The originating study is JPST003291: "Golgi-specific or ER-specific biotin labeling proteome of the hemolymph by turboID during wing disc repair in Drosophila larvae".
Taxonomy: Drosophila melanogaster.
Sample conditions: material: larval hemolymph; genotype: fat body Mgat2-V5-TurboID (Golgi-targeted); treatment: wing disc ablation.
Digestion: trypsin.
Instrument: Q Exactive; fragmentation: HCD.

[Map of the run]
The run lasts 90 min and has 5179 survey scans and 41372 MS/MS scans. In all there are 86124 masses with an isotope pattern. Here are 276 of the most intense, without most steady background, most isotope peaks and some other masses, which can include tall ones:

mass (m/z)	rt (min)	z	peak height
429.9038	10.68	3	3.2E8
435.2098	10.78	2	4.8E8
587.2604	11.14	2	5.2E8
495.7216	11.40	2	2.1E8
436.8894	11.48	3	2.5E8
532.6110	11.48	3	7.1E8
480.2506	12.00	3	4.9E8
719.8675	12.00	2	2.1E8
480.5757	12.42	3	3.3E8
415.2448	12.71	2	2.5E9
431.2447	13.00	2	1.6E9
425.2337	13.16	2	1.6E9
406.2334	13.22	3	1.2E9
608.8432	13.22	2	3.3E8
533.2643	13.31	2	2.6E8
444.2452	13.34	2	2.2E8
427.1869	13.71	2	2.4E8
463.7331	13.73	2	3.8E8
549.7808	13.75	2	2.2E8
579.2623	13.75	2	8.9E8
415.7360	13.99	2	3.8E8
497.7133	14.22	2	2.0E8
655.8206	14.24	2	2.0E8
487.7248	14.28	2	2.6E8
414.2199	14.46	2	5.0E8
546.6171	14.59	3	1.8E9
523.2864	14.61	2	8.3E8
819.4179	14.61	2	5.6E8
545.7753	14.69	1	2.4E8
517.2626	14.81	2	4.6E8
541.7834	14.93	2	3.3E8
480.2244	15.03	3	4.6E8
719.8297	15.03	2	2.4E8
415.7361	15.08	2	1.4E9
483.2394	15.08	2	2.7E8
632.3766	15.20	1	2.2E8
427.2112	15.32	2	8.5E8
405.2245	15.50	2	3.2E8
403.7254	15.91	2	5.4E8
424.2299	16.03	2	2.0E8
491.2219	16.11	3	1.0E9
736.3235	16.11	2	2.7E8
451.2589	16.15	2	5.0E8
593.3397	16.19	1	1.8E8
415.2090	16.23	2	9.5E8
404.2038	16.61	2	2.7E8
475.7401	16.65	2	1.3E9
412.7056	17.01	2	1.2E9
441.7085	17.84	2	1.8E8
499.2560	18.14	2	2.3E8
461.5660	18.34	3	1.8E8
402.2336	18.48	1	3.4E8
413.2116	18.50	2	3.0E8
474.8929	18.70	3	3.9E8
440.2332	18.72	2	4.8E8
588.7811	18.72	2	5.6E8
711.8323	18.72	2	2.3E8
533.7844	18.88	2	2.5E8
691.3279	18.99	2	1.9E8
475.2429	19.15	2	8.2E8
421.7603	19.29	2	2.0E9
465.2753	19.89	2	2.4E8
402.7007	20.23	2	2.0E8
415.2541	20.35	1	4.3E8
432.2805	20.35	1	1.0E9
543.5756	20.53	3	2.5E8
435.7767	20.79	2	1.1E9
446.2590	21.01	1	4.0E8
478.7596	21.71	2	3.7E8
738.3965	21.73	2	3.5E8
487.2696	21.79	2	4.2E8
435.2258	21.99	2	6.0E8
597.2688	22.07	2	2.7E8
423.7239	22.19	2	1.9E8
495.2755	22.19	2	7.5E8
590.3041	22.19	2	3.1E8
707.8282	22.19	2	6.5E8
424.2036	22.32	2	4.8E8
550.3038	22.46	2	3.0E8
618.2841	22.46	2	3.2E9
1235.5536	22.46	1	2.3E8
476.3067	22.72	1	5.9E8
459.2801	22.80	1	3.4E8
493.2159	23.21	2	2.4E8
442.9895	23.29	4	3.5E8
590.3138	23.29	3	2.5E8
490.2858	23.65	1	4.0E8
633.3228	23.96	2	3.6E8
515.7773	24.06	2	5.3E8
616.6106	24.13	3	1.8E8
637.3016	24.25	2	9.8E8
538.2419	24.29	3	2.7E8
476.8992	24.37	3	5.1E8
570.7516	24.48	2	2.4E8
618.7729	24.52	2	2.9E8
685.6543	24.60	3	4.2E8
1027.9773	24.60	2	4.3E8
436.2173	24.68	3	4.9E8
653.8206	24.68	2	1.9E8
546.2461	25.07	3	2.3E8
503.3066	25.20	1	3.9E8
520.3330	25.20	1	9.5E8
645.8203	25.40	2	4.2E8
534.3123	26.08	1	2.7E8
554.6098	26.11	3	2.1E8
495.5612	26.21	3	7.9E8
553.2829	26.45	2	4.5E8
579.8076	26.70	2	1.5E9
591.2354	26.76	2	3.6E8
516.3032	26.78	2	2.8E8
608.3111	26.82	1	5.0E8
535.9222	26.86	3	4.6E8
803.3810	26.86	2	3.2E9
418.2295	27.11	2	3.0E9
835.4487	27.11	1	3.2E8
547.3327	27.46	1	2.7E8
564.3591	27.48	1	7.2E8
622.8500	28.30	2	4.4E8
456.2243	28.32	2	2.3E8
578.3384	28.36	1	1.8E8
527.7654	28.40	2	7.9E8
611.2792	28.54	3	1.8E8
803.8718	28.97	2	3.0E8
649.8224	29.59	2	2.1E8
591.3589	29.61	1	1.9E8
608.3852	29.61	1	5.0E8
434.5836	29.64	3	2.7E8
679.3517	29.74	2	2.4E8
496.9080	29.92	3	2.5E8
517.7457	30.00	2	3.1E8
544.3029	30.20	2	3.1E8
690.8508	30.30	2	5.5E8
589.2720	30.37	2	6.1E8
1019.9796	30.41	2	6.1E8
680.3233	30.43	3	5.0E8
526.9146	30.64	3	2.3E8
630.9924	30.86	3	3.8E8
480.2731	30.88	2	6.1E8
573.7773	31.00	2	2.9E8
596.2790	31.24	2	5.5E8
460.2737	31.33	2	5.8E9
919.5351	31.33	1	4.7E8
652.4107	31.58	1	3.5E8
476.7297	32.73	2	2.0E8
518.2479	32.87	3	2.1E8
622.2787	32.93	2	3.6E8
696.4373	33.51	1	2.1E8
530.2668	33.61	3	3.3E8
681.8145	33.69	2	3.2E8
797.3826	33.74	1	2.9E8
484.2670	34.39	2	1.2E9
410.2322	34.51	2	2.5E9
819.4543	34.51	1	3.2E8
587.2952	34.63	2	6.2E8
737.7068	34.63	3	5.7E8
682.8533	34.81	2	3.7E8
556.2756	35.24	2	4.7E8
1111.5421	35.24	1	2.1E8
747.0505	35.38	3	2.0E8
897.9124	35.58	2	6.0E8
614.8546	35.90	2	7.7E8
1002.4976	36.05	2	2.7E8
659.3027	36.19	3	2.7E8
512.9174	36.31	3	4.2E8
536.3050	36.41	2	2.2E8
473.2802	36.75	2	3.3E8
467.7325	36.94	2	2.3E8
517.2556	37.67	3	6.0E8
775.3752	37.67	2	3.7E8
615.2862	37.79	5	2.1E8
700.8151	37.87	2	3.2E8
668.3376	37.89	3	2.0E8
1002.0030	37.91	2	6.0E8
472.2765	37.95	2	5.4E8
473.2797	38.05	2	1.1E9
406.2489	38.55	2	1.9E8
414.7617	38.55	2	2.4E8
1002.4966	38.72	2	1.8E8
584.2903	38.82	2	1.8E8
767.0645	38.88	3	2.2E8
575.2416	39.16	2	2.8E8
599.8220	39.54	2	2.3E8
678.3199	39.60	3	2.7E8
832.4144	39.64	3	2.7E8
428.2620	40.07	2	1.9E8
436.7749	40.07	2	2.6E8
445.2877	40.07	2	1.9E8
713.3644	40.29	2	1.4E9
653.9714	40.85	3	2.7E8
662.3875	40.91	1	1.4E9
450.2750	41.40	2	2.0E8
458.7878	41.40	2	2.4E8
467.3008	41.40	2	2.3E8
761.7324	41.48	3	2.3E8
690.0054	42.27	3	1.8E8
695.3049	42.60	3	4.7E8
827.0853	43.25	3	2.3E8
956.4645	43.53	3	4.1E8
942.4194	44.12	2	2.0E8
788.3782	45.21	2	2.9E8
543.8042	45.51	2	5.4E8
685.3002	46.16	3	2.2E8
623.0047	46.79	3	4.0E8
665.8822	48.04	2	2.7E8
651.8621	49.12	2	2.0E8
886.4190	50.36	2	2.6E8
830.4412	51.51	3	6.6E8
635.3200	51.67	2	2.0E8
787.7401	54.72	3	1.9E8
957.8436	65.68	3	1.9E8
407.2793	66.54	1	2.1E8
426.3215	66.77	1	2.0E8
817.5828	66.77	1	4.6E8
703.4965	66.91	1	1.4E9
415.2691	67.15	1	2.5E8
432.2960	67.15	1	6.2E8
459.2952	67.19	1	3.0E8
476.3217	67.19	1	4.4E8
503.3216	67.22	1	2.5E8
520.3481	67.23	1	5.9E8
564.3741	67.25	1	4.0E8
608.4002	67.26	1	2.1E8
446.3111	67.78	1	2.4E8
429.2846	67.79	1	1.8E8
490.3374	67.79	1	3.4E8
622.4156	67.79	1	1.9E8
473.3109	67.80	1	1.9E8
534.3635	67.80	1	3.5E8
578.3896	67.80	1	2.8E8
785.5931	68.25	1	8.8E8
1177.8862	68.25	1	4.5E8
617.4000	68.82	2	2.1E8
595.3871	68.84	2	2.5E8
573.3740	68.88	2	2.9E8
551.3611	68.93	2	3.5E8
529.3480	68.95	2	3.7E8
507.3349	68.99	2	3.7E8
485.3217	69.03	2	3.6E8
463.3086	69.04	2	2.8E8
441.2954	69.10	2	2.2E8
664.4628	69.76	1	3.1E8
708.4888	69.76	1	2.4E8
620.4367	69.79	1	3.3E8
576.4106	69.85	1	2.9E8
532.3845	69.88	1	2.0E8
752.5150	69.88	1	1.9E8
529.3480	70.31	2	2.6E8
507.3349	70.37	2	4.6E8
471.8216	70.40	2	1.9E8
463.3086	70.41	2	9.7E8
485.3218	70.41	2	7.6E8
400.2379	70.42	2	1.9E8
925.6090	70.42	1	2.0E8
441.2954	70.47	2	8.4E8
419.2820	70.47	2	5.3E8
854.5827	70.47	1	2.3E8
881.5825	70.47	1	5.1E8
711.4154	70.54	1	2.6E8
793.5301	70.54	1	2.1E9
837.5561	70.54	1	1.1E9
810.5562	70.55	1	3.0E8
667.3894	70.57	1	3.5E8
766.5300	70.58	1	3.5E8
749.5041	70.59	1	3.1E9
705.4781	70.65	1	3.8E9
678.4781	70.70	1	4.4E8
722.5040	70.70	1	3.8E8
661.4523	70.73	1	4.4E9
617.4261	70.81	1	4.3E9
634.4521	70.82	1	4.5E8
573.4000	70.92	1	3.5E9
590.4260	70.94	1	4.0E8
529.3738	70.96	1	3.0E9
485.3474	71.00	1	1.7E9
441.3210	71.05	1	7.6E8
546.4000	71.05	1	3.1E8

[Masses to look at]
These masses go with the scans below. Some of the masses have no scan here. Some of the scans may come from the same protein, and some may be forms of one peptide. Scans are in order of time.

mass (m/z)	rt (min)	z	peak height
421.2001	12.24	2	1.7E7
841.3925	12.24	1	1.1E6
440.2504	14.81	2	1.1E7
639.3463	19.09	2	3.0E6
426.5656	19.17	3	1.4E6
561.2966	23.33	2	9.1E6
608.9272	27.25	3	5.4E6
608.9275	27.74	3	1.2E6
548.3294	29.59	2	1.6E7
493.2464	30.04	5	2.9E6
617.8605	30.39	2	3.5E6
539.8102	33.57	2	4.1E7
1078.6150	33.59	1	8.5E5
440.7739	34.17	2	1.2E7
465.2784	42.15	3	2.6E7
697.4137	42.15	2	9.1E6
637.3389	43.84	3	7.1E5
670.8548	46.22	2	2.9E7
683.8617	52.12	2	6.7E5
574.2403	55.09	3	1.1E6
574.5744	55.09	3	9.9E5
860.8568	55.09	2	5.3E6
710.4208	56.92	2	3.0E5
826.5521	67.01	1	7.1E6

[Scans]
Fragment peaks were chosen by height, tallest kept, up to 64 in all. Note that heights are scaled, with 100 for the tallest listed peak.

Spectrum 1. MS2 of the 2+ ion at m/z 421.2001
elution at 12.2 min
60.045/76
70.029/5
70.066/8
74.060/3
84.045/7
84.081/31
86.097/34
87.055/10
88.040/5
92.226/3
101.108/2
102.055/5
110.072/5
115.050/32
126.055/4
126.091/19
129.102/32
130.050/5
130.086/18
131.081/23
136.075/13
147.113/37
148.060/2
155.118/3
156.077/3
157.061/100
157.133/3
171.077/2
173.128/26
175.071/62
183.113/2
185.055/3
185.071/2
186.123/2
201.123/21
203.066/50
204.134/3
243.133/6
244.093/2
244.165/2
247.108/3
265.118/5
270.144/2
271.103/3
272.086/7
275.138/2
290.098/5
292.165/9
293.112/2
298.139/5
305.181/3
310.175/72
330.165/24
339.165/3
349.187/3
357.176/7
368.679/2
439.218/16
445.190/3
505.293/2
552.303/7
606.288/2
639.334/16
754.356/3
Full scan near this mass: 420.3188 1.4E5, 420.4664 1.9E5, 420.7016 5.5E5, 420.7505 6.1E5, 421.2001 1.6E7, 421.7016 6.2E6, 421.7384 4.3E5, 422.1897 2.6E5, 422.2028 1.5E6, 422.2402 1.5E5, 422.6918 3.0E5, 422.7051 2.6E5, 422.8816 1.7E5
Putative peptide: SDSLEYK
Confidence: 0.99
Protein: Apolipophorins (apolpp, Q9V496)
Ions assigned: a1 60.05, imm. E-H2O 84.05, imm. K-NH3 84.08, imm. L/I 86.10, imm. D 88.04, imm. K 101.11, imm. E 102.06, y1-H2O 129.10, y1-NH3 130.09, imm. Y 136.08, y1 147.11, SL-CO internal 173.13, a2 175.07, SL-H2O internal 183.11, b2-H2O 185.06, SL internal 201.12, b2 203.07, LE internal 243.13, EY-CO internal 265.12, b3-H2O 272.09, b3 290.10, y2-H2O 292.17, EY internal 293.11, y2 310.18, SLE internal 330.17, y6-H2O(2+) 368.68, y3 439.22, DSLE internal 445.19, y4 552.30, y5 639.33, y6 754.36

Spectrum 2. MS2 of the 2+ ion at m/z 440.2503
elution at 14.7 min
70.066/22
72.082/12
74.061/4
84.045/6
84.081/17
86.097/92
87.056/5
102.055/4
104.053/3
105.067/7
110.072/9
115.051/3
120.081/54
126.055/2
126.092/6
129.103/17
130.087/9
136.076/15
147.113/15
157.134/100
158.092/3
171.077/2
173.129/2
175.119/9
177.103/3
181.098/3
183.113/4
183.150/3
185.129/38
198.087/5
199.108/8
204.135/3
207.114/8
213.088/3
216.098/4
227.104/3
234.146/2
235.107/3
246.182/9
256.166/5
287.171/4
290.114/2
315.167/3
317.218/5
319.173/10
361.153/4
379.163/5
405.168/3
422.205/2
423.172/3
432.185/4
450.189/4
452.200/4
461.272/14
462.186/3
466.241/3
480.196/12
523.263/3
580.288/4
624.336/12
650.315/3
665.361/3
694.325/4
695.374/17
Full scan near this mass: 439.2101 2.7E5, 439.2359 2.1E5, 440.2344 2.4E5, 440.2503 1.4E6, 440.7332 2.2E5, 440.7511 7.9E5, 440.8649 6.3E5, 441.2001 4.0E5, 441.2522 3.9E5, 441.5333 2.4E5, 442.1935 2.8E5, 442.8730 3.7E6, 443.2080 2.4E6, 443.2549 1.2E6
Putative peptide: ALAYGSAVK
Confidence: 0.99
Protein: Apolipophorins (apolpp, Q9V496)
Ions assigned: imm. V 72.08, imm. K-NH3 84.08, imm. L/I 86.10, y1-H2O 129.10, y1-NH3 130.09, imm. Y 136.08, y1 147.11, a2 157.13, b2 185.13, GSA-H2O internal 198.09, AY-CO internal 207.11, GSA internal 216.10, AY internal 235.11, y2 246.18, b3 256.17, GSAV internal 315.17, y3 317.22, AYGS internal 379.16, y5 461.27, y6 624.34, y7 695.37

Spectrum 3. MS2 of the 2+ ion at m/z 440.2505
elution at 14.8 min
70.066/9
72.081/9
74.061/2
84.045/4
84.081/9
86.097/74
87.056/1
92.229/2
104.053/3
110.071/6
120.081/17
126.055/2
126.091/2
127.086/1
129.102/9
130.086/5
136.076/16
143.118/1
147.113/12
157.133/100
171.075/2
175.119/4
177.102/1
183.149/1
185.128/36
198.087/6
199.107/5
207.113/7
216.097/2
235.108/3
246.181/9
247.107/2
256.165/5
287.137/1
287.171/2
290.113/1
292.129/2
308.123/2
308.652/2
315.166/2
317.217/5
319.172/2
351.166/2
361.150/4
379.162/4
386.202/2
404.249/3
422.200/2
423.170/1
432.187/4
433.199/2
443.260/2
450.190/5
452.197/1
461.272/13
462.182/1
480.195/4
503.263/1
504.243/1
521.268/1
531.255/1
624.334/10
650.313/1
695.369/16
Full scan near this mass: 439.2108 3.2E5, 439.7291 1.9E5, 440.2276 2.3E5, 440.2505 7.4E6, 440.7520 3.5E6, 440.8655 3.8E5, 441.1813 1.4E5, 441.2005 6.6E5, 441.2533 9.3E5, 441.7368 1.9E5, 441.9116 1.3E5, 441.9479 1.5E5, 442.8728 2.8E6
The same precursor as scan 2 and at about the same time. The peaks in common include scan 2's b2, b3, y1, y2, y3, y5, y6 and y7.
Putative peptide: ALAYGSAVK
Confidence: 0.99
Protein: Apolipophorins (apolpp, Q9V496)
Ions assigned: imm. V 72.08, imm. K-NH3 84.08, imm. L/I 86.10, y1-H2O 129.10, y1-NH3 130.09, imm. Y 136.08, y1 147.11, a2 157.13, b2 185.13, GSA-H2O internal 198.09, AY-CO internal 207.11, GSA internal 216.10, AY internal 235.11, y2 246.18, b3 256.17, YGS-H2O internal 290.11, AYG internal 292.13, YGS internal 308.12, GSAV internal 315.17, y3 317.22, AYGS internal 379.16, y4 404.25, y5-H2O 443.26, y5 461.27, y6 624.33, y7 695.37

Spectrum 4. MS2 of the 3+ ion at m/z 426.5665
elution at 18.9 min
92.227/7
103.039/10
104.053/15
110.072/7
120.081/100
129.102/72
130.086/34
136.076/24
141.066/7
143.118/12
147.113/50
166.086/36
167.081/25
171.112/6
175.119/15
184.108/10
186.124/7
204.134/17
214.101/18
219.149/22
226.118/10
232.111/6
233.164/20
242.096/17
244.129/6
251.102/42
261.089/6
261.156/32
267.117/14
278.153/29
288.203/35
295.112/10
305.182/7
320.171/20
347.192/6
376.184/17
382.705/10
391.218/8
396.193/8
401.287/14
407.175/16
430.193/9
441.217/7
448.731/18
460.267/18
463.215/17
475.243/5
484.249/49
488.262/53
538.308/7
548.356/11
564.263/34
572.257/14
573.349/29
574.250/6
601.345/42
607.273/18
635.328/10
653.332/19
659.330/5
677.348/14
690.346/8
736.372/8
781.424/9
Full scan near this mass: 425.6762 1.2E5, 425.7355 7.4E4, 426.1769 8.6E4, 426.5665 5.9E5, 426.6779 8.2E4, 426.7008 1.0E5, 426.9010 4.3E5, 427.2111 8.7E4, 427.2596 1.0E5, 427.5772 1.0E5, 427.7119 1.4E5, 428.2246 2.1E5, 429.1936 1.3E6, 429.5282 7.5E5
Putative peptide: RYPALLTSDGGK
Confidence: 0.99
Protein: Apolipophorins (apolpp, Q9V496)
Ions assigned: y1-H2O 129.10, y1-NH3 130.09, imm. Y 136.08, y1 147.11, y2-H2O 186.12, y2 204.13, y5(2+) 232.11, y3-NH3 244.13, y3 261.16, b2 320.17, y4 376.18, a4 460.27, y5 463.22, b4 488.26, y6 564.26, a5 573.35, b5 601.35, y7-H2O 659.33, y7 677.35

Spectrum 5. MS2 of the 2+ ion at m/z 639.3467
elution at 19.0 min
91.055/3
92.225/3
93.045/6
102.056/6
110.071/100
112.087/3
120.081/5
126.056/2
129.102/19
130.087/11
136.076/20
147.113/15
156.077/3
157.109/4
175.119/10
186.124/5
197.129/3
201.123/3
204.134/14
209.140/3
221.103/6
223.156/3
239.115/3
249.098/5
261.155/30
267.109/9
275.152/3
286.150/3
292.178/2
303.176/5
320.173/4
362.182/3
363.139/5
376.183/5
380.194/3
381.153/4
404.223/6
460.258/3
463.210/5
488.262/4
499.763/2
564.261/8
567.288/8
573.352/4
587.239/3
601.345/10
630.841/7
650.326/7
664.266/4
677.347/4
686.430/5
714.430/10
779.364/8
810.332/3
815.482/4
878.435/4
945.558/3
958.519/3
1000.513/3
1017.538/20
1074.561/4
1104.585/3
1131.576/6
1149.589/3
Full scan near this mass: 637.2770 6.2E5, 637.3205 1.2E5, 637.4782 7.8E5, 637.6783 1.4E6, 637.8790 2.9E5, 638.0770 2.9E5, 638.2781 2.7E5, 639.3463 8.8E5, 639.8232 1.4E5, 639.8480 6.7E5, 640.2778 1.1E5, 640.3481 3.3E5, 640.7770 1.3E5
The same neutral mass as scan 4, in a different charge state and at about the same time. The peaks in common include that scan's b5, y1, y2, y3, y4, y5, y6 and y7.
Putative peptide: RYPALLTSDGGK
Confidence: 0.99
Protein: Apolipophorins (apolpp, Q9V496)
Ions assigned: imm. R-NH3 112.09, y1-H2O 129.10, y1-NH3 130.09, imm. Y 136.08, y1 147.11, y2-H2O 186.12, y2 204.13, y3 261.16, a2 292.18, b2 320.17, y4 376.18, y5 463.21, b4 488.26, y6 564.26, a5 573.35, b5 601.35, y7 677.35, a6 686.43, b6 714.43, b7 815.48, y10 958.52, b9-NH3 1000.51, b9 1017.54, b10 1074.56, b11 1131.58

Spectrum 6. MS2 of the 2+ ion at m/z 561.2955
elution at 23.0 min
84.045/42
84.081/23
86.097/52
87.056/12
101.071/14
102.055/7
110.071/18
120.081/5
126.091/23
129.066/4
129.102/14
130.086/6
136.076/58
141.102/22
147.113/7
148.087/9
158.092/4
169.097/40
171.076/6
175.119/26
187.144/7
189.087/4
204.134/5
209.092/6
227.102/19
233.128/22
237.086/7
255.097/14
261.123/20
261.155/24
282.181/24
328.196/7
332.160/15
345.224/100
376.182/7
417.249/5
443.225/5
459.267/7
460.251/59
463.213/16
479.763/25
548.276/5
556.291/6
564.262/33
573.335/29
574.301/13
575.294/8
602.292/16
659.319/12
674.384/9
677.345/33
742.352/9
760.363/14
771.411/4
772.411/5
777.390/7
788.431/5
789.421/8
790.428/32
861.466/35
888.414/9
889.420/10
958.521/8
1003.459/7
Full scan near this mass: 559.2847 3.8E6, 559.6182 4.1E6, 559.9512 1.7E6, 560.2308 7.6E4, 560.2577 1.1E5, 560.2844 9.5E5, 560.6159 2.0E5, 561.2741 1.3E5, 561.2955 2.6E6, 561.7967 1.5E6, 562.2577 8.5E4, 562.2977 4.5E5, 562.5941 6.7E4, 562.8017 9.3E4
Against scan 4, this peptide measures about 156.10 Da lighter. Shared peaks include that scan's y1, y2, y3, y4, y5, y6 and y7. Moved by the same mass: that scan's b4 to 332.16 (b3 here).
Putative peptide: YPALLTSDGGK
Confidence: 0.99
Protein: Apolipophorins (apolpp, Q9V496)
Ions assigned: imm. K-NH3 84.08, imm. L/I 86.10, y1-H2O 129.10, y1-NH3 130.09, imm. Y 136.08, y1 147.11, y2 204.13, a2 233.13, b2 261.12, y3 261.16, PAL internal 282.18, b3 332.16, y4 376.18, y5 463.21, y10(2+) 479.76, y6 564.26, y7 677.35, y8-H2O 772.41, y8 790.43, y9 861.47, y10 958.52

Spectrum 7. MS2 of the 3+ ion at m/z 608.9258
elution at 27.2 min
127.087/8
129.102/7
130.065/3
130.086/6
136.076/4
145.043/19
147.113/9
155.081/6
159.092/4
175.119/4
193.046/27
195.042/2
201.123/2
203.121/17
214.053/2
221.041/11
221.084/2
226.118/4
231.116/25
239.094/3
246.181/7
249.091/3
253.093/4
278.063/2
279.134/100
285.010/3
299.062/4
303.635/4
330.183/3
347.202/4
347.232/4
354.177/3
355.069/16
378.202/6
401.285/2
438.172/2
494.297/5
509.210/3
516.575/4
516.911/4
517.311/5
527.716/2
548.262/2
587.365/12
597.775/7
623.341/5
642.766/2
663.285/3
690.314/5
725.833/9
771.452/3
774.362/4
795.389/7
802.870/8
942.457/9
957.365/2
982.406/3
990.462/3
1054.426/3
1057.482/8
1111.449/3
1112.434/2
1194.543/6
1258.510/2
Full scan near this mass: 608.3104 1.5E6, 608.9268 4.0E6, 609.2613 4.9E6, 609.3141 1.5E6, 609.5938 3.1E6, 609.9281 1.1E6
Putative peptide: C[+45.9877]AGPAGQHDFGDEFTVK
Confidence: 0.90
Protein: Apolipophorins (apolpp, Q9V496)
Ions assigned: y1-H2O 129.10, y1-NH3 130.09, y1 147.11, a2 193.05, b2 221.04, AGP internal 226.12, y2 246.18, b3 278.06, y3 347.23, PAGQ internal 354.18, GQHD internal 438.17, y4 494.30, y14(3+) 516.58, y14(3+) 13C 516.91, y10(2+) 597.78, y5 623.34, y12(2+) 690.31, y13(2+) 725.83, y14(2+) 774.36, y7 795.39, y15(2+) 802.87, y8 942.46, y9 1057.48, y10 1194.54

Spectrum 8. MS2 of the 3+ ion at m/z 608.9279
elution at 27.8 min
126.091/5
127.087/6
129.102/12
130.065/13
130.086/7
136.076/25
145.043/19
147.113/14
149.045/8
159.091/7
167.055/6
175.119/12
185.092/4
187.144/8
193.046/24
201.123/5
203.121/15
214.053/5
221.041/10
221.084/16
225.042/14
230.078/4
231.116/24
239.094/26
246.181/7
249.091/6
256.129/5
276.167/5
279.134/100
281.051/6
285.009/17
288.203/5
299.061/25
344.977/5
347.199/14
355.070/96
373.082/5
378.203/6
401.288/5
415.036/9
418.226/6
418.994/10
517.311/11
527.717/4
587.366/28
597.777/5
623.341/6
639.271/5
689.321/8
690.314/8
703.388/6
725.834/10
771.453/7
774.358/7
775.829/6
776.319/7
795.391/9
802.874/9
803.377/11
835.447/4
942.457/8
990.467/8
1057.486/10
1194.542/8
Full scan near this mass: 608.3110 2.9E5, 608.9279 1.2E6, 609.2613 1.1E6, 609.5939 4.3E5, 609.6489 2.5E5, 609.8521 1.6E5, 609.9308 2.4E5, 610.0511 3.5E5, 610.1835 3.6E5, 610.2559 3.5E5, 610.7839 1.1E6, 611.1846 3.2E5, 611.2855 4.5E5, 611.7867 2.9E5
Same precursor as scan 7. Shared peaks include that scan's y8, y9, y10, y10(2+), y12(2+), y13(2+), y14(2+) and y15(2+).
Putative peptide: C[+45.9877]AGPAGQHDFGDEFTVK
Confidence: 0.90
Protein: Apolipophorins (apolpp, Q9V496)
Ions assigned: y1-H2O 129.10, y1-NH3 130.09, y1 147.11, a2 193.05, b2 221.04, y2 246.18, y10(2+) 597.78, y5 623.34, y12(2+) 690.31, y13(2+) 725.83, y14(2+) 774.36, y7 795.39, y15(2+) 802.87, y15(2+) 13C 803.38, y8 942.46, y9 1057.49, y10 1194.54

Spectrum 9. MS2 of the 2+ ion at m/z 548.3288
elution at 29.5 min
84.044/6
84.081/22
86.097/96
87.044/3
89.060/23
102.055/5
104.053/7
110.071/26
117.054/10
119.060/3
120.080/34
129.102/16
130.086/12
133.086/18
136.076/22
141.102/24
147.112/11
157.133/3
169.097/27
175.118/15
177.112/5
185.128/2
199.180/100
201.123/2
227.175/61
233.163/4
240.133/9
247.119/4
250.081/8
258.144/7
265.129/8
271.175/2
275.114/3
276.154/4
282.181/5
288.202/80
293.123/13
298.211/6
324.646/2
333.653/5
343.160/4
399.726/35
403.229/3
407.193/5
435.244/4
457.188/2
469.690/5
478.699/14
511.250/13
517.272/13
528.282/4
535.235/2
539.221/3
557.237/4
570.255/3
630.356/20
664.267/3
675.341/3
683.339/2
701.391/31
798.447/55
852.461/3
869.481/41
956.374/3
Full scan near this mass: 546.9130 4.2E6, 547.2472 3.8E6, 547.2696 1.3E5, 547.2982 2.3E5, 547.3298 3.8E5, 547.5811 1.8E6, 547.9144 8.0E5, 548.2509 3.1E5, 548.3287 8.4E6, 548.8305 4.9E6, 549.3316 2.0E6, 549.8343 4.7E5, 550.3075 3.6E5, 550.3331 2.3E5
Putative peptide: LIAPAINDIR
Confidence: 0.99
Protein: Apolipophorins (apolpp, Q9V496)
Ions assigned: imm. L/I 86.10, AP-CO internal 141.10, IA-CO internal 157.13, AP internal 169.10, y1 175.12, IA internal 185.13, a2 199.18, b2 227.18, APA internal 240.13, y2-NH3 271.18, IAP internal 282.18, y2 288.20, b3 298.21, IND internal 343.16, y7(2+) 399.73, y3 403.23, y8(2+) 435.24, PAIND internal 511.25, y4 517.27, y5 630.36, y6 701.39, y7 798.45, y8-NH3 852.46, y8 869.48

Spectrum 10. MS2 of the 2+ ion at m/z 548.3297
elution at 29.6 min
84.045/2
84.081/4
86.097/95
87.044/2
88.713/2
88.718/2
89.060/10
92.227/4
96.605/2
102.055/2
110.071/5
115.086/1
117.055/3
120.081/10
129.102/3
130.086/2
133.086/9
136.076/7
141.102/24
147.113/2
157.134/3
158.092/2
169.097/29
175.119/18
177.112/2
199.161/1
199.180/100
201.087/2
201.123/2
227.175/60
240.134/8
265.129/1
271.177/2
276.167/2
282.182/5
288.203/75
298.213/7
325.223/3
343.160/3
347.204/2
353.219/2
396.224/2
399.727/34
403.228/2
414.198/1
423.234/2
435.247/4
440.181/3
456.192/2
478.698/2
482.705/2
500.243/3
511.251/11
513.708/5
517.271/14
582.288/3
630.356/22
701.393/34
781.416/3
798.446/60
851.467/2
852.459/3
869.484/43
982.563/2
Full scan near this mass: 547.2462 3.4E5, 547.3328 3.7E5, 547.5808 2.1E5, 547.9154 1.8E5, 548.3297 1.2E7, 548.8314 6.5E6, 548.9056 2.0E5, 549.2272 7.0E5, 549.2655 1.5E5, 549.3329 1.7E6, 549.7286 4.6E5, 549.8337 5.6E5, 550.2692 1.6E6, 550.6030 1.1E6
The same precursor as scan 9 and at about the same time. The peaks in common include scan 9's y3, y4, y5, y6, y7, y7(2+), y8 and y8(2+).
Putative peptide: LIAPAINDIR
Confidence: 0.99
Protein: Apolipophorins (apolpp, Q9V496)
Ions assigned: imm. L/I 86.10, AP-CO internal 141.10, y1-NH3 158.09, AP internal 169.10, y1 175.12, a2 199.18, b2 227.18, APA internal 240.13, y2-NH3 271.18, IAP internal 282.18, y2 288.20, b3 298.21, IND internal 343.16, IAPA internal 353.22, PAIN internal 396.22, y7(2+) 399.73, y3 403.23, AIND internal 414.20, y8(2+) 435.25, y4-NH3 500.24, PAIND internal 511.25, y4 517.27, y5 630.36, y6 701.39, y7-NH3 781.42, y7 798.45, y8-H2O 851.47, y8-NH3 852.46, y8 869.48, y9 982.56

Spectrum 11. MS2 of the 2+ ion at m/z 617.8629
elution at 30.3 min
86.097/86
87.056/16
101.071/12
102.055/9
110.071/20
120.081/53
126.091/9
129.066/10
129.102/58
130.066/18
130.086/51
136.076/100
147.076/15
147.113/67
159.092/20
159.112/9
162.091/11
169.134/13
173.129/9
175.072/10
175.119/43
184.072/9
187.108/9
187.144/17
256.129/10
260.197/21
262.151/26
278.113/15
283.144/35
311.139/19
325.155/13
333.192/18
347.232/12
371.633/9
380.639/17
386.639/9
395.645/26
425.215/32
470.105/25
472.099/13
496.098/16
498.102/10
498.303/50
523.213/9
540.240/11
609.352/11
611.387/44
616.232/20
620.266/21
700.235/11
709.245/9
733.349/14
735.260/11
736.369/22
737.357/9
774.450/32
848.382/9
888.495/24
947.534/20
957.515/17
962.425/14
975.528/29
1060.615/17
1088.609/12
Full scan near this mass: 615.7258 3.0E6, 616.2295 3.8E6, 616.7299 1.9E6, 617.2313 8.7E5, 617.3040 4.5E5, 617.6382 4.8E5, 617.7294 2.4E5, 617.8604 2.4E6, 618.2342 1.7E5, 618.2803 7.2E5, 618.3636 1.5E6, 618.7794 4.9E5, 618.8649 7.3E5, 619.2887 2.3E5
Putative peptide: RILDIYNSLK
Confidence: 0.99
Protein: Apolipophorins (apolpp, Q9V496)
Ions assigned: imm. L/I 86.10, imm. N 87.06, y1-H2O 129.10, y1-NH3 130.09, imm. Y 136.08, y1 147.11, y2 260.20, YN internal 278.11, y3 347.23, b4 498.30, prec-NH3(2+) 609.35, b5 611.39, b6 774.45, b7 888.50, a8 947.53, b8-H2O 957.52, b8 975.53, a9 1060.62, b9 1088.61

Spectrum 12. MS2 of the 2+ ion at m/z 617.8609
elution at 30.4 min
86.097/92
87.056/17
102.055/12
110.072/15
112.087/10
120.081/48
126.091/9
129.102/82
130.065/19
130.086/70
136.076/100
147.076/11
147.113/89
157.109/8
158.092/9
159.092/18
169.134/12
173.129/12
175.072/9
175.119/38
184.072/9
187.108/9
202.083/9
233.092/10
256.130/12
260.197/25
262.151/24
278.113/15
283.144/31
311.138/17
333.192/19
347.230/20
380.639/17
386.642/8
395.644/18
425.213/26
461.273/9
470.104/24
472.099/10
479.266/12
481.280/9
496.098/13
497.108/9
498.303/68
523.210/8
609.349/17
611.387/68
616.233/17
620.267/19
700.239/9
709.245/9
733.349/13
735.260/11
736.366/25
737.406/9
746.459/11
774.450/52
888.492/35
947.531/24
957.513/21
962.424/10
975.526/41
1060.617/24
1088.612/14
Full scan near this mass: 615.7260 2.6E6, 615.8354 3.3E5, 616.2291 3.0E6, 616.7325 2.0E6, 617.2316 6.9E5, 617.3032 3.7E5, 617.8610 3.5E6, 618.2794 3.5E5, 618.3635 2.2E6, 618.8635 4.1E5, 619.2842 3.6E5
The same precursor as scan 11 and at about the same time. Recurring here: that scan's b5, b6, b7, b8, b9, y1, y2 and y3.
Putative peptide: RILDIYNSLK
Confidence: 0.99
Protein: Apolipophorins (apolpp, Q9V496)
Ions assigned: imm. L/I 86.10, imm. N 87.06, imm. R-NH3 112.09, y1-H2O 129.10, y1-NH3 130.09, imm. Y 136.08, y1 147.11, NS-H2O internal 184.07, NS internal 202.08, y2 260.20, YN internal 278.11, y3 347.23, y4 461.27, b8-H2O(2+) 479.27, b4-NH3 481.28, b4 498.30, prec-NH3(2+) 609.35, b5 611.39, a6 746.46, b6 774.45, b7 888.49, a8 947.53, b8-H2O 957.51, b8 975.53, a9 1060.62, b9 1088.61

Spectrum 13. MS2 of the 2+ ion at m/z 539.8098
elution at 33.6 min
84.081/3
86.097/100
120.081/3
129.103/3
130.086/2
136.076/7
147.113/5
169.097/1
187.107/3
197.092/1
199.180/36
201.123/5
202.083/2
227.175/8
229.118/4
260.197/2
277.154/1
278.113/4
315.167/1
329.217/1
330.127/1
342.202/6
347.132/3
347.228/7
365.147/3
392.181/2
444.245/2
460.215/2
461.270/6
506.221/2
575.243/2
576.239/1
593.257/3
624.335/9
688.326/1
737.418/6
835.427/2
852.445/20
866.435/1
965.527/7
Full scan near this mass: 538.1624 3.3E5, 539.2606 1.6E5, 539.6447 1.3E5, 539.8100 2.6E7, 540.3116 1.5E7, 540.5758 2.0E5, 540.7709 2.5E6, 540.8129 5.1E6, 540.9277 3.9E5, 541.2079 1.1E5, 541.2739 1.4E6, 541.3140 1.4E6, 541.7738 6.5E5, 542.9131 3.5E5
Relative to scan 12, this peptide measures about 156.10 Da lighter. Recurring here: that scan's y1, y2, y3 and y4. Shifted by that mass: scan 12's b4 to 342.20 (b3 here).
Putative peptide: ILDIYNSLK
Confidence: 0.99
Protein: Apolipophorins (apolpp, Q9V496)
Ions assigned: imm. K-NH3 84.08, imm. L/I 86.10, y1-H2O 129.10, y1-NH3 130.09, imm. Y 136.08, y1 147.11, a2 199.18, SL internal 201.12, NS internal 202.08, b2 227.18, LD internal 229.12, y2 260.20, IY internal 277.15, YN internal 278.11, NSL internal 315.17, y3-H2O 329.22, b3 342.20, YNS-H2O internal 347.13, y3 347.23, YNS internal 365.15, DIY internal 392.18, y4-NH3 444.25, y4 461.27, DIYN internal 506.22, y5 624.34, y6 737.42, y7 852.45, y8 965.53

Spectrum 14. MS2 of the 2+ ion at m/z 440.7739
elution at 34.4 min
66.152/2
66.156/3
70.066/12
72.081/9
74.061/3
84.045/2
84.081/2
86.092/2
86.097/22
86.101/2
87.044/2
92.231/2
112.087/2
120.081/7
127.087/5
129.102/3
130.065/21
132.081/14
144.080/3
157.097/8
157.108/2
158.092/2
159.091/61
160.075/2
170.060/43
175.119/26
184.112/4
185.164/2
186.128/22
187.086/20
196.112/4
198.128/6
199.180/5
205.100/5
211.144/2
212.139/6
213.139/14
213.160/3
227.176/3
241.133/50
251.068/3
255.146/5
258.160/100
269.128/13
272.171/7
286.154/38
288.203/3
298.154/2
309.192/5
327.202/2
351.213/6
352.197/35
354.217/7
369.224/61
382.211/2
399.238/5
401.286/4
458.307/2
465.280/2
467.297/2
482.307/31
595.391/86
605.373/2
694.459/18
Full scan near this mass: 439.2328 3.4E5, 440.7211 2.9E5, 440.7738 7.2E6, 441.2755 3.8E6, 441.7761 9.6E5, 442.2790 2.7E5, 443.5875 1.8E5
Putative peptide: WVLLPPR
Confidence: 0.99
Protein: Apolipophorins (apolpp, Q9V496)
Ions assigned: imm. P 70.07, imm. V 72.08, imm. L/I 86.10, imm. R-NH3 112.09, y1-H2O 157.11, y1-NH3 158.09, imm. W 159.09, y1 175.12, VL-CO internal 185.16, LL-CO internal 199.18, LP internal 211.14, VL internal 213.16, LL internal 227.18, y2-NH3 255.15, a2 258.16, y2 272.17, b2 286.15, y3-H2O 351.21, y3-NH3 352.20, y3 369.22, b3 399.24, y4-NH3 465.28, y4 482.31, y5 595.39, y6 694.46

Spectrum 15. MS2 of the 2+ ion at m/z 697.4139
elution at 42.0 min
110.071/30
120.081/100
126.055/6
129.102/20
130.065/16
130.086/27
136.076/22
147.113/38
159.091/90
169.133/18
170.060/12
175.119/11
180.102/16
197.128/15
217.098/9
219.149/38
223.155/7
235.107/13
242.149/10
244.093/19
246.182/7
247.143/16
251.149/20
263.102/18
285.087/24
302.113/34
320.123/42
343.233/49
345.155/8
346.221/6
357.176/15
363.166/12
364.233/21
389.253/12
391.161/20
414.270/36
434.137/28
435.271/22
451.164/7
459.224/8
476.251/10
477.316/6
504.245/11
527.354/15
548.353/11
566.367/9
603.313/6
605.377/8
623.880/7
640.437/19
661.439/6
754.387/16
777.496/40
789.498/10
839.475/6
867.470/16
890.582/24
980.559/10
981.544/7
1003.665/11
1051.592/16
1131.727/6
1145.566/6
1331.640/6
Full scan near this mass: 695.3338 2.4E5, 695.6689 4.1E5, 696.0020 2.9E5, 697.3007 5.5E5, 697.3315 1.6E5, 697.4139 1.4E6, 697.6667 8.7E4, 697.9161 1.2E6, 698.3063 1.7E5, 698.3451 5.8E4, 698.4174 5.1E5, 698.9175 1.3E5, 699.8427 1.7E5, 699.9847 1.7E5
Putative peptide: FDGALIHLIAPVK
Confidence: 0.99
Protein: Apolipophorins (apolpp, Q9V496)
Ions assigned: imm. H 110.07, imm. F 120.08, y1-H2O 129.10, y1-NH3 130.09, y1 147.11, PV-CO internal 169.13, PV internal 197.13, IH-CO internal 223.16, a2 235.11, GAL internal 242.15, DGA internal 244.09, y2 246.18, IH internal 251.15, b2 263.10, b3-H2O 302.11, b3 320.12, y3 343.23, DGAL internal 357.18, a4 363.17, LIH internal 364.23, y7(2+) 389.25, b4 391.16, y4 414.27, ALIH internal 435.27, a5 476.25, LIHL internal 477.32, b5 504.25, y5 527.35, y11(2+) 566.37, y12(2+) 623.88, y6 640.44, b7 754.39, y7 777.50, a8 839.48, b8 867.47, y8 890.58, b9 980.56, y9 1003.67, b10 1051.59, y11 1131.73

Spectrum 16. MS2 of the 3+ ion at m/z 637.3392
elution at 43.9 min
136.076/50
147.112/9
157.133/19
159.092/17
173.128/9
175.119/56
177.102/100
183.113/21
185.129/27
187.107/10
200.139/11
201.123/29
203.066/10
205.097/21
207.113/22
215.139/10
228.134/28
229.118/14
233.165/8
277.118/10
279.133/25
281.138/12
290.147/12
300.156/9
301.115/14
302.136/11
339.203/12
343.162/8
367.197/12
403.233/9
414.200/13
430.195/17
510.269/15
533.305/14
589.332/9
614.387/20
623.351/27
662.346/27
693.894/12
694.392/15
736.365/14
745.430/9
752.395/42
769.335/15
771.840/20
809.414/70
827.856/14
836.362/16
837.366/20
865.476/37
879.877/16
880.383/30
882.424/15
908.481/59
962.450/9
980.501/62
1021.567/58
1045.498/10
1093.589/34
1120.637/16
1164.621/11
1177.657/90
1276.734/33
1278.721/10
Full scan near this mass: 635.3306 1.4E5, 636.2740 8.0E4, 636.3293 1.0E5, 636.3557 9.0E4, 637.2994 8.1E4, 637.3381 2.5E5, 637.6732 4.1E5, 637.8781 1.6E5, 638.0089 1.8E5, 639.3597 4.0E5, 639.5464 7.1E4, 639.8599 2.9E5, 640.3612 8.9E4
Putative peptide: GFSDVQVGVIVFEETKR
Confidence: 0.99
Protein: Apolipophorins (apolpp, Q9V496)
Ions assigned: y1 175.12, a2 177.10, b2 205.10, SDV internal 302.14, DVQ internal 343.16, SDVQ internal 430.20, y4 533.31, y10(2+) 589.33, y5 662.35, y12-H2O(2+) 693.89, y12-H2O(2+) 13C 694.39, y6 809.41, y7 908.48, y8 1021.57, y9 1120.64, y10 1177.66, y11 1276.73

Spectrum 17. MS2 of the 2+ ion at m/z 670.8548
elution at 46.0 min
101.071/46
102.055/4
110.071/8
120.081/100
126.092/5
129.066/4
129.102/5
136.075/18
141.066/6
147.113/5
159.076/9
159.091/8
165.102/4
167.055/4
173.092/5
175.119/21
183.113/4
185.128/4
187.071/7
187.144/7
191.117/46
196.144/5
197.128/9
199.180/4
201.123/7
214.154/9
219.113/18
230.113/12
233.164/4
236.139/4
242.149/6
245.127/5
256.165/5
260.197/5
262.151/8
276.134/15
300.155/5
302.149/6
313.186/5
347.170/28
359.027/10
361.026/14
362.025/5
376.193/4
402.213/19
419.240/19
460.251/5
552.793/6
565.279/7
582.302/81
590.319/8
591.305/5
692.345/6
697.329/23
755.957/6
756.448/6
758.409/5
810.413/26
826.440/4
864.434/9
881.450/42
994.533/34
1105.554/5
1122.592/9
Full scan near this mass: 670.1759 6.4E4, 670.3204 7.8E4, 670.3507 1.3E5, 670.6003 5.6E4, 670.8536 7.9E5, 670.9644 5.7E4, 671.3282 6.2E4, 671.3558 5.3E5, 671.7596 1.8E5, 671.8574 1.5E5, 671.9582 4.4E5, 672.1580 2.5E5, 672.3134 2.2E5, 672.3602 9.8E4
Putative peptide: AFQLALDYPFR
Confidence: 0.99
Protein: Apolipophorins (apolpp, Q9V496)
Ions assigned: imm. Q 101.07, imm. F 120.08, imm. Y 136.08, y1 175.12, LA internal 185.13, a2 191.12, QL-CO internal 214.15, b2 219.11, QL internal 242.15, PF internal 245.13, FQ internal 276.13, ALD internal 300.16, QLA internal 313.19, b3 347.17, y3-NH3 402.21, y3 419.24, b4 460.25, y9-H2O(2+) 552.79, y4-NH3 565.28, y4 582.30, y5 697.33, y6 810.41, y7 881.45, y8 994.53, y9 1122.59

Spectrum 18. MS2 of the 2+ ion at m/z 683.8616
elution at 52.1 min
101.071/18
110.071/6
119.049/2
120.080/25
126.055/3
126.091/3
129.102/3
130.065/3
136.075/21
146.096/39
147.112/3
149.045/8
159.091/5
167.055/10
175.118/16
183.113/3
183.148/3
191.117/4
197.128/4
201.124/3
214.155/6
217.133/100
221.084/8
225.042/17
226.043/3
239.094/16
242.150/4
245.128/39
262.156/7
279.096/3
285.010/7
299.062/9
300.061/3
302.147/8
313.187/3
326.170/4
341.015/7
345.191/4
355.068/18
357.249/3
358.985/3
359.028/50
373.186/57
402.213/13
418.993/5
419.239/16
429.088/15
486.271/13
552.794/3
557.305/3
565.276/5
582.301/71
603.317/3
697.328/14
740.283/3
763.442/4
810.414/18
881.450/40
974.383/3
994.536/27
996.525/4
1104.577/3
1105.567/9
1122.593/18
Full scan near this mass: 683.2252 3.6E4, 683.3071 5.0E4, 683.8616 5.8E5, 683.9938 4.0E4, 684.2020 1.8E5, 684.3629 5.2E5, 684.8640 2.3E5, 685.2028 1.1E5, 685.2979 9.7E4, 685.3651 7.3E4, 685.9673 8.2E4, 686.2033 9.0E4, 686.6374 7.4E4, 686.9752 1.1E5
Compared with scan 17, this peptide measures about 26.01 Da heavier. Recurring here: that scan's y1, y3, y4, y5, y6, y7, y8 and y9. Shifted by that mass: scan 17's b2 to 245.13, b3 to 373.19, b4 to 486.27.
Putative peptide: (+26)-AFQLALDYPFR
Confidence: 0.85
Protein: Apolipophorins (apolpp, Q9V496)
Ions assigned: imm. Q 101.07, imm. F 120.08, imm. Y 136.08, y1 175.12, QL-CO internal 214.16, a2 217.13, QL internal 242.15, b2 245.13, DY internal 279.10, QLA internal 313.19, a3 345.19, b3 373.19, y3-NH3 402.21, y3 419.24, b4 486.27, y9-H2O(2+) 552.79, b5 557.31, y4-NH3 565.28, y4 582.30, y5 697.33, y6 810.41, y7 881.45, y8 994.54, y9-H2O 1104.58, y9-NH3 1105.57, y9 1122.59

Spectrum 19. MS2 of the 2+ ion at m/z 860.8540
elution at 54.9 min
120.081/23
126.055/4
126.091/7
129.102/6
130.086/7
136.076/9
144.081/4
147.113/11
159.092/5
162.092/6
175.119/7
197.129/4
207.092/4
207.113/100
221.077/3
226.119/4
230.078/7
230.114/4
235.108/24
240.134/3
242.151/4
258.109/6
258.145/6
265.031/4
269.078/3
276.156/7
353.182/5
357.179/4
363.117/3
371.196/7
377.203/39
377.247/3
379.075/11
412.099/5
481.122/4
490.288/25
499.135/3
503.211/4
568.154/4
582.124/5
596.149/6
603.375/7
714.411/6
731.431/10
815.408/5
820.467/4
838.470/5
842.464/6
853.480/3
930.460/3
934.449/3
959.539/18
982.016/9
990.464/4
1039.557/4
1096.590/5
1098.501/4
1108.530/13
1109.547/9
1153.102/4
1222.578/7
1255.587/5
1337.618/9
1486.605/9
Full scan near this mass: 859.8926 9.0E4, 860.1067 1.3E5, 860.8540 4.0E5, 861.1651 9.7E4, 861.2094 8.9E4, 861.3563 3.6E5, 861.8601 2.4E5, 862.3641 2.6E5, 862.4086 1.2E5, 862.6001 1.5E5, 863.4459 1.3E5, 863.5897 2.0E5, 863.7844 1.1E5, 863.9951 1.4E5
Putative peptide: SFC[+45.9877]DNC[+45.9877]VEQIITEK
Confidence: 0.90
Protein: Apolipophorins (apolpp, Q9V496)
Ions assigned: imm. F 120.08, y1-H2O 129.10, y1-NH3 130.09, y1 147.11, a2 207.11, DN internal 230.08, EQ-CO internal 230.11, b2 235.11, QI internal 242.15, EQ internal 258.11, y2-H2O 258.15, C[+45.9877]D internal 265.03, y2 276.16, EQI-H2O internal 353.18, VEQ internal 357.18, NC[+45.9877]V internal 363.12, EQI internal 371.20, y3 377.20, C[+45.9877]DN internal 379.08, FC[+45.9877]D internal 412.10, b4-H2O 481.12, y4 490.29, b4 499.14, b5-NH3 596.15, y5 603.38, y6-NH3 714.41, y6 731.43, y7-H2O 842.46, y8 959.54, y9 1108.53, y10 1222.58, y11 1337.62, y12 1486.61

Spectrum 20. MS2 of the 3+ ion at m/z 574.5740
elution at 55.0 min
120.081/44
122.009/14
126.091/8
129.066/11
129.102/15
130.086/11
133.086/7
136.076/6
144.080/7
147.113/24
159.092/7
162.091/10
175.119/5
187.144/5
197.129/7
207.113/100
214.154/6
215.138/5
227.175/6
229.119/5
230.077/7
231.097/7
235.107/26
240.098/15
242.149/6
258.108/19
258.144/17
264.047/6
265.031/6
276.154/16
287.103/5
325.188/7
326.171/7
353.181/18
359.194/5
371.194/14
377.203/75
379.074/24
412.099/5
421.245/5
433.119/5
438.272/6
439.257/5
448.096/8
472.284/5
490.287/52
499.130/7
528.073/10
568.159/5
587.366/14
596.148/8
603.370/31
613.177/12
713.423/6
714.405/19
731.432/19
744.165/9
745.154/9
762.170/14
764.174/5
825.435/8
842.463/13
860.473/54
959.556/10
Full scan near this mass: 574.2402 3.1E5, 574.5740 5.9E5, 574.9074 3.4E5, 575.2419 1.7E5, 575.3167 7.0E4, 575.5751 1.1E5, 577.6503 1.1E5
Putative peptide: SFC[+45.9877]DNC[+45.9877]VEQIITEK as its M+1 isotope
Confidence: 0.90
Protein: Apolipophorins (apolpp, Q9V496)
Ions assigned: imm. F 120.08, y1-H2O 129.10, y1-NH3 130.09, y1 147.11, IT-CO internal 187.14, IT-H2O internal 197.13, a2 207.11, QI-CO internal 214.15, IT internal 215.14, II internal 227.18, VE internal 229.12, DN internal 230.08, TE internal 231.10, b2 235.11, EQ-H2O internal 240.10, QI internal 242.15, EQ internal 258.11, y2-H2O 258.14, NC[+45.9877] internal 264.05, C[+45.9877]D internal 265.03, y2 276.15, EQI-H2O internal 353.18, y3-H2O 359.19, EQI internal 371.19, y3 377.20, C[+45.9877]DN internal 379.07, FC[+45.9877]D internal 412.10, y4-H2O 472.28, y4 490.29, b4 499.13, C[+45.9877]DNC[+45.9877] internal 528.07, b5-NH3 596.15, y5 603.37, b5 613.18, y6-H2O 713.42, y6-NH3 714.41, y6 731.43, b6-H2O 744.17, b6-NH3 745.15, b6 762.17, y7-H2O 842.46, y7 860.47

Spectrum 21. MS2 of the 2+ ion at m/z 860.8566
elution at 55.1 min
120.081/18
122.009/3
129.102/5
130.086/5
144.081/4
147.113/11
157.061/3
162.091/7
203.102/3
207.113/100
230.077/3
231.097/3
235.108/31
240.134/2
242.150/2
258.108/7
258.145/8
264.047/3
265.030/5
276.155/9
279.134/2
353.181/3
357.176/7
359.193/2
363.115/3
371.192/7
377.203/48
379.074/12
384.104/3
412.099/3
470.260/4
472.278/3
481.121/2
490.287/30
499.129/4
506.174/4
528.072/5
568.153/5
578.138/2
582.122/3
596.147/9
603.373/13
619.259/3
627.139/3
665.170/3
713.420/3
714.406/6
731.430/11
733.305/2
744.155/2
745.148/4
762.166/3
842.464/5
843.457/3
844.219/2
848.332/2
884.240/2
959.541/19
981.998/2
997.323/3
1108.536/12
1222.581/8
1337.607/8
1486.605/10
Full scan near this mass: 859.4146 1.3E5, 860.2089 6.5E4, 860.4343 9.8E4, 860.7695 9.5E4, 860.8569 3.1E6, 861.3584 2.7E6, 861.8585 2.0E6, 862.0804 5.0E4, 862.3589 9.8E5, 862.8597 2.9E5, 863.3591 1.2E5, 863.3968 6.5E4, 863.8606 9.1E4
The same precursor as scan 19 and at about the same time. The peaks in common include scan 19's y4, y5, y6, y8, y9, y10, y11 and y12.
Putative peptide: SFC[+45.9877]DNC[+45.9877]VEQIITEK
Confidence: 0.90
Protein: Apolipophorins (apolpp, Q9V496)
Ions assigned: imm. F 120.08, y1-H2O 129.10, y1-NH3 130.09, y1 147.11, TE-CO internal 203.10, a2 207.11, DN internal 230.08, TE internal 231.10, b2 235.11, QI internal 242.15, EQ internal 258.11, y2-H2O 258.15, NC[+45.9877] internal 264.05, C[+45.9877]D internal 265.03, y2 276.16, EQI-H2O internal 353.18, VEQ internal 357.18, y3-H2O 359.19, NC[+45.9877]V internal 363.12, EQI internal 371.19, y3 377.20, C[+45.9877]DN internal 379.07, b3 384.10, FC[+45.9877]D internal 412.10, VEQI internal 470.26, y4-H2O 472.28, b4-H2O 481.12, y4 490.29, b4 499.13, C[+45.9877]VEQ internal 506.17, C[+45.9877]DNC[+45.9877] internal 528.07, b5-NH3 596.15, y5 603.37, y6-H2O 713.42, y6-NH3 714.41, y6 731.43, b6-H2O 744.16, b6-NH3 745.15, b6 762.17, y7-H2O 842.46, b7-NH3 844.22, y8 959.54, y9 1108.54, y10 1222.58, y11 1337.61, y12 1486.61

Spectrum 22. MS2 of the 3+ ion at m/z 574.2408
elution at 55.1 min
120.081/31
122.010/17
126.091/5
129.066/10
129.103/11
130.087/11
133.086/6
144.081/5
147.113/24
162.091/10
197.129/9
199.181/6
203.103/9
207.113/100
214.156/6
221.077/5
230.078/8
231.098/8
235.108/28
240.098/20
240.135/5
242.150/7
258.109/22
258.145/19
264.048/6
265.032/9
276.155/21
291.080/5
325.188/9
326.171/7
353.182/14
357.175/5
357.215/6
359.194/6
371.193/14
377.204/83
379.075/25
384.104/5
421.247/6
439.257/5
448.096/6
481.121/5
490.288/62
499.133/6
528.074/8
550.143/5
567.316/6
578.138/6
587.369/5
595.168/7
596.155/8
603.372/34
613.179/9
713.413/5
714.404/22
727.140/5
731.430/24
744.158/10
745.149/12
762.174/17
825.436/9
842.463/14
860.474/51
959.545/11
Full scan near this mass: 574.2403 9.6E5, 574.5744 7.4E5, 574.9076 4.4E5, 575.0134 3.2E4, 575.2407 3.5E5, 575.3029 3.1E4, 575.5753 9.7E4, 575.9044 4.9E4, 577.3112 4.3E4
Same neutral mass as scan 21, in a different charge state and at about the same time. Shared peaks include scan 21's b6, y1, y2, y3, y4, y5, y6 and y8.
Putative peptide: SFC[+45.9877]DNC[+45.9877]VEQIITEK
Confidence: 0.90
Protein: Apolipophorins (apolpp, Q9V496)
Ions assigned: imm. F 120.08, y1-H2O 129.10, y1-NH3 130.09, y1 147.11, TE-CO internal 203.10, a2 207.11, QI-CO internal 214.16, DN internal 230.08, TE internal 231.10, b2 235.11, EQ-H2O internal 240.10, QI internal 242.15, EQ internal 258.11, y2-H2O 258.15, NC[+45.9877] internal 264.05, C[+45.9877]D internal 265.03, y2 276.16, EQI-H2O internal 353.18, VEQ internal 357.18, y6-H2O(2+) 357.22, y3-H2O 359.19, EQI internal 371.19, y3 377.20, C[+45.9877]DN internal 379.08, b3 384.10, b4-H2O 481.12, y4 490.29, b4 499.13, C[+45.9877]DNC[+45.9877] internal 528.07, b5-H2O 595.17, b5-NH3 596.16, y5 603.37, b5 613.18, y6-H2O 713.41, y6-NH3 714.40, y6 731.43, b6-H2O 744.16, b6-NH3 745.15, b6 762.17, y7-H2O 842.46, y7 860.47, y8 959.55

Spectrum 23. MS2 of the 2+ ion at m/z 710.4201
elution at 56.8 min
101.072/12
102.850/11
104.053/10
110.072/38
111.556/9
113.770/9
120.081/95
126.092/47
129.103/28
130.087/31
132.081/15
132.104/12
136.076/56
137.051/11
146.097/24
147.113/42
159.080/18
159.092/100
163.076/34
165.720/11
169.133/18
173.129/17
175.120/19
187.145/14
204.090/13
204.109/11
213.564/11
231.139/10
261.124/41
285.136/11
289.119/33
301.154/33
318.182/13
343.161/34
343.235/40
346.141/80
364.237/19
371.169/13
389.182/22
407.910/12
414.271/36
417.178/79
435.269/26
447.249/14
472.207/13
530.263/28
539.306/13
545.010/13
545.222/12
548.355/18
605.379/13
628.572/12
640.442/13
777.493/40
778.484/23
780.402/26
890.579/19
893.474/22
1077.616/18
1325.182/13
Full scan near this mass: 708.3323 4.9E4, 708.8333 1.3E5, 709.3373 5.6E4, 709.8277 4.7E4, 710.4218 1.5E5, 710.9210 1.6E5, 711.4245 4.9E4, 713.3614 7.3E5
Against scan 15, this peptide measures about 26.01 Da heavier. The peaks in common include that scan's y1, y3, y4, y6, y7 and y8. Moved by the same mass: that scan's b2 to 289.12, b3 to 346.14, b4 to 417.18, b5 to 530.26, b7 to 780.40.
Putative peptide: (+26)-FDGALIHLIAPVK
Confidence: 0.85
Protein: Apolipophorins (apolpp, Q9V496)
Ions assigned: imm. H 110.07, imm. F 120.08, y1-H2O 129.10, y1-NH3 130.09, a1 146.10, y1 147.11, a2 261.12, b2 289.12, y3 343.24, b3 346.14, LIH internal 364.24, a4 389.18, y4 414.27, b4 417.18, ALIH internal 435.27, b8(2+) 447.25, b5 530.26, b10(2+) 539.31, y6 640.44, y7 777.49, b7 780.40, y8 890.58, b10 1077.62

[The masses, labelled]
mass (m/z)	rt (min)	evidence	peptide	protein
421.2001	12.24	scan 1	SDSLEYK	apolpp
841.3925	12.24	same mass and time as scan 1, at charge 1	SDSLEYK	apolpp
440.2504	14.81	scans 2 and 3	ALAYGSAVK	apolpp
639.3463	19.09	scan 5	RYPALLTSDGGK	apolpp
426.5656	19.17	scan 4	RYPALLTSDGGK	apolpp
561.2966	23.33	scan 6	YPALLTSDGGK	apolpp
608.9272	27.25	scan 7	C[+45.9877]AGPAGQHDFGDEFTVK	apolpp
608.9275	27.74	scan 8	C[+45.9877]AGPAGQHDFGDEFTVK	apolpp
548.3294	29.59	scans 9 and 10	LIAPAINDIR	apolpp
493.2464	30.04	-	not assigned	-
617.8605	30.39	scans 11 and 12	RILDIYNSLK	apolpp
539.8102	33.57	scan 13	ILDIYNSLK	apolpp
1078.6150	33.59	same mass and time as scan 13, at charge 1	ILDIYNSLK	apolpp
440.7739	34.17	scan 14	WVLLPPR	apolpp
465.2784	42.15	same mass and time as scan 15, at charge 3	FDGALIHLIAPVK	apolpp
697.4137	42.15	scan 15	FDGALIHLIAPVK	apolpp
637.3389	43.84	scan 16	GFSDVQVGVIVFEETKR	apolpp
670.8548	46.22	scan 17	AFQLALDYPFR	apolpp
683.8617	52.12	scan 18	(+26)-AFQLALDYPFR	apolpp
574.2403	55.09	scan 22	SFC[+45.9877]DNC[+45.9877]VEQIITEK	apolpp
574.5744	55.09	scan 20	SFC[+45.9877]DNC[+45.9877]VEQIITEK as its M+1 isotope	apolpp
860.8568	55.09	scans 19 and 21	SFC[+45.9877]DNC[+45.9877]VEQIITEK	apolpp
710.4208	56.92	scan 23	(+26)-FDGALIHLIAPVK	apolpp
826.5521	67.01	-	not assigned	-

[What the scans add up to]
- Scans 1, 2, 3, 4, 5, 6, 7, 8, 9, 10, 11, 12, 13, 14, 15, 16, 17, 18, 19, 20, 21, 22 and 23: 13 peptides of Apolipophorins (apolpp, Q9V496). These scans cover residues 3014-3022, 3027-3033, 3037-3053, 3077-3086, 3093-3120, 3137-3160, 3174-3184, 3196-3202 and 3219-3231 of its 3351 residues.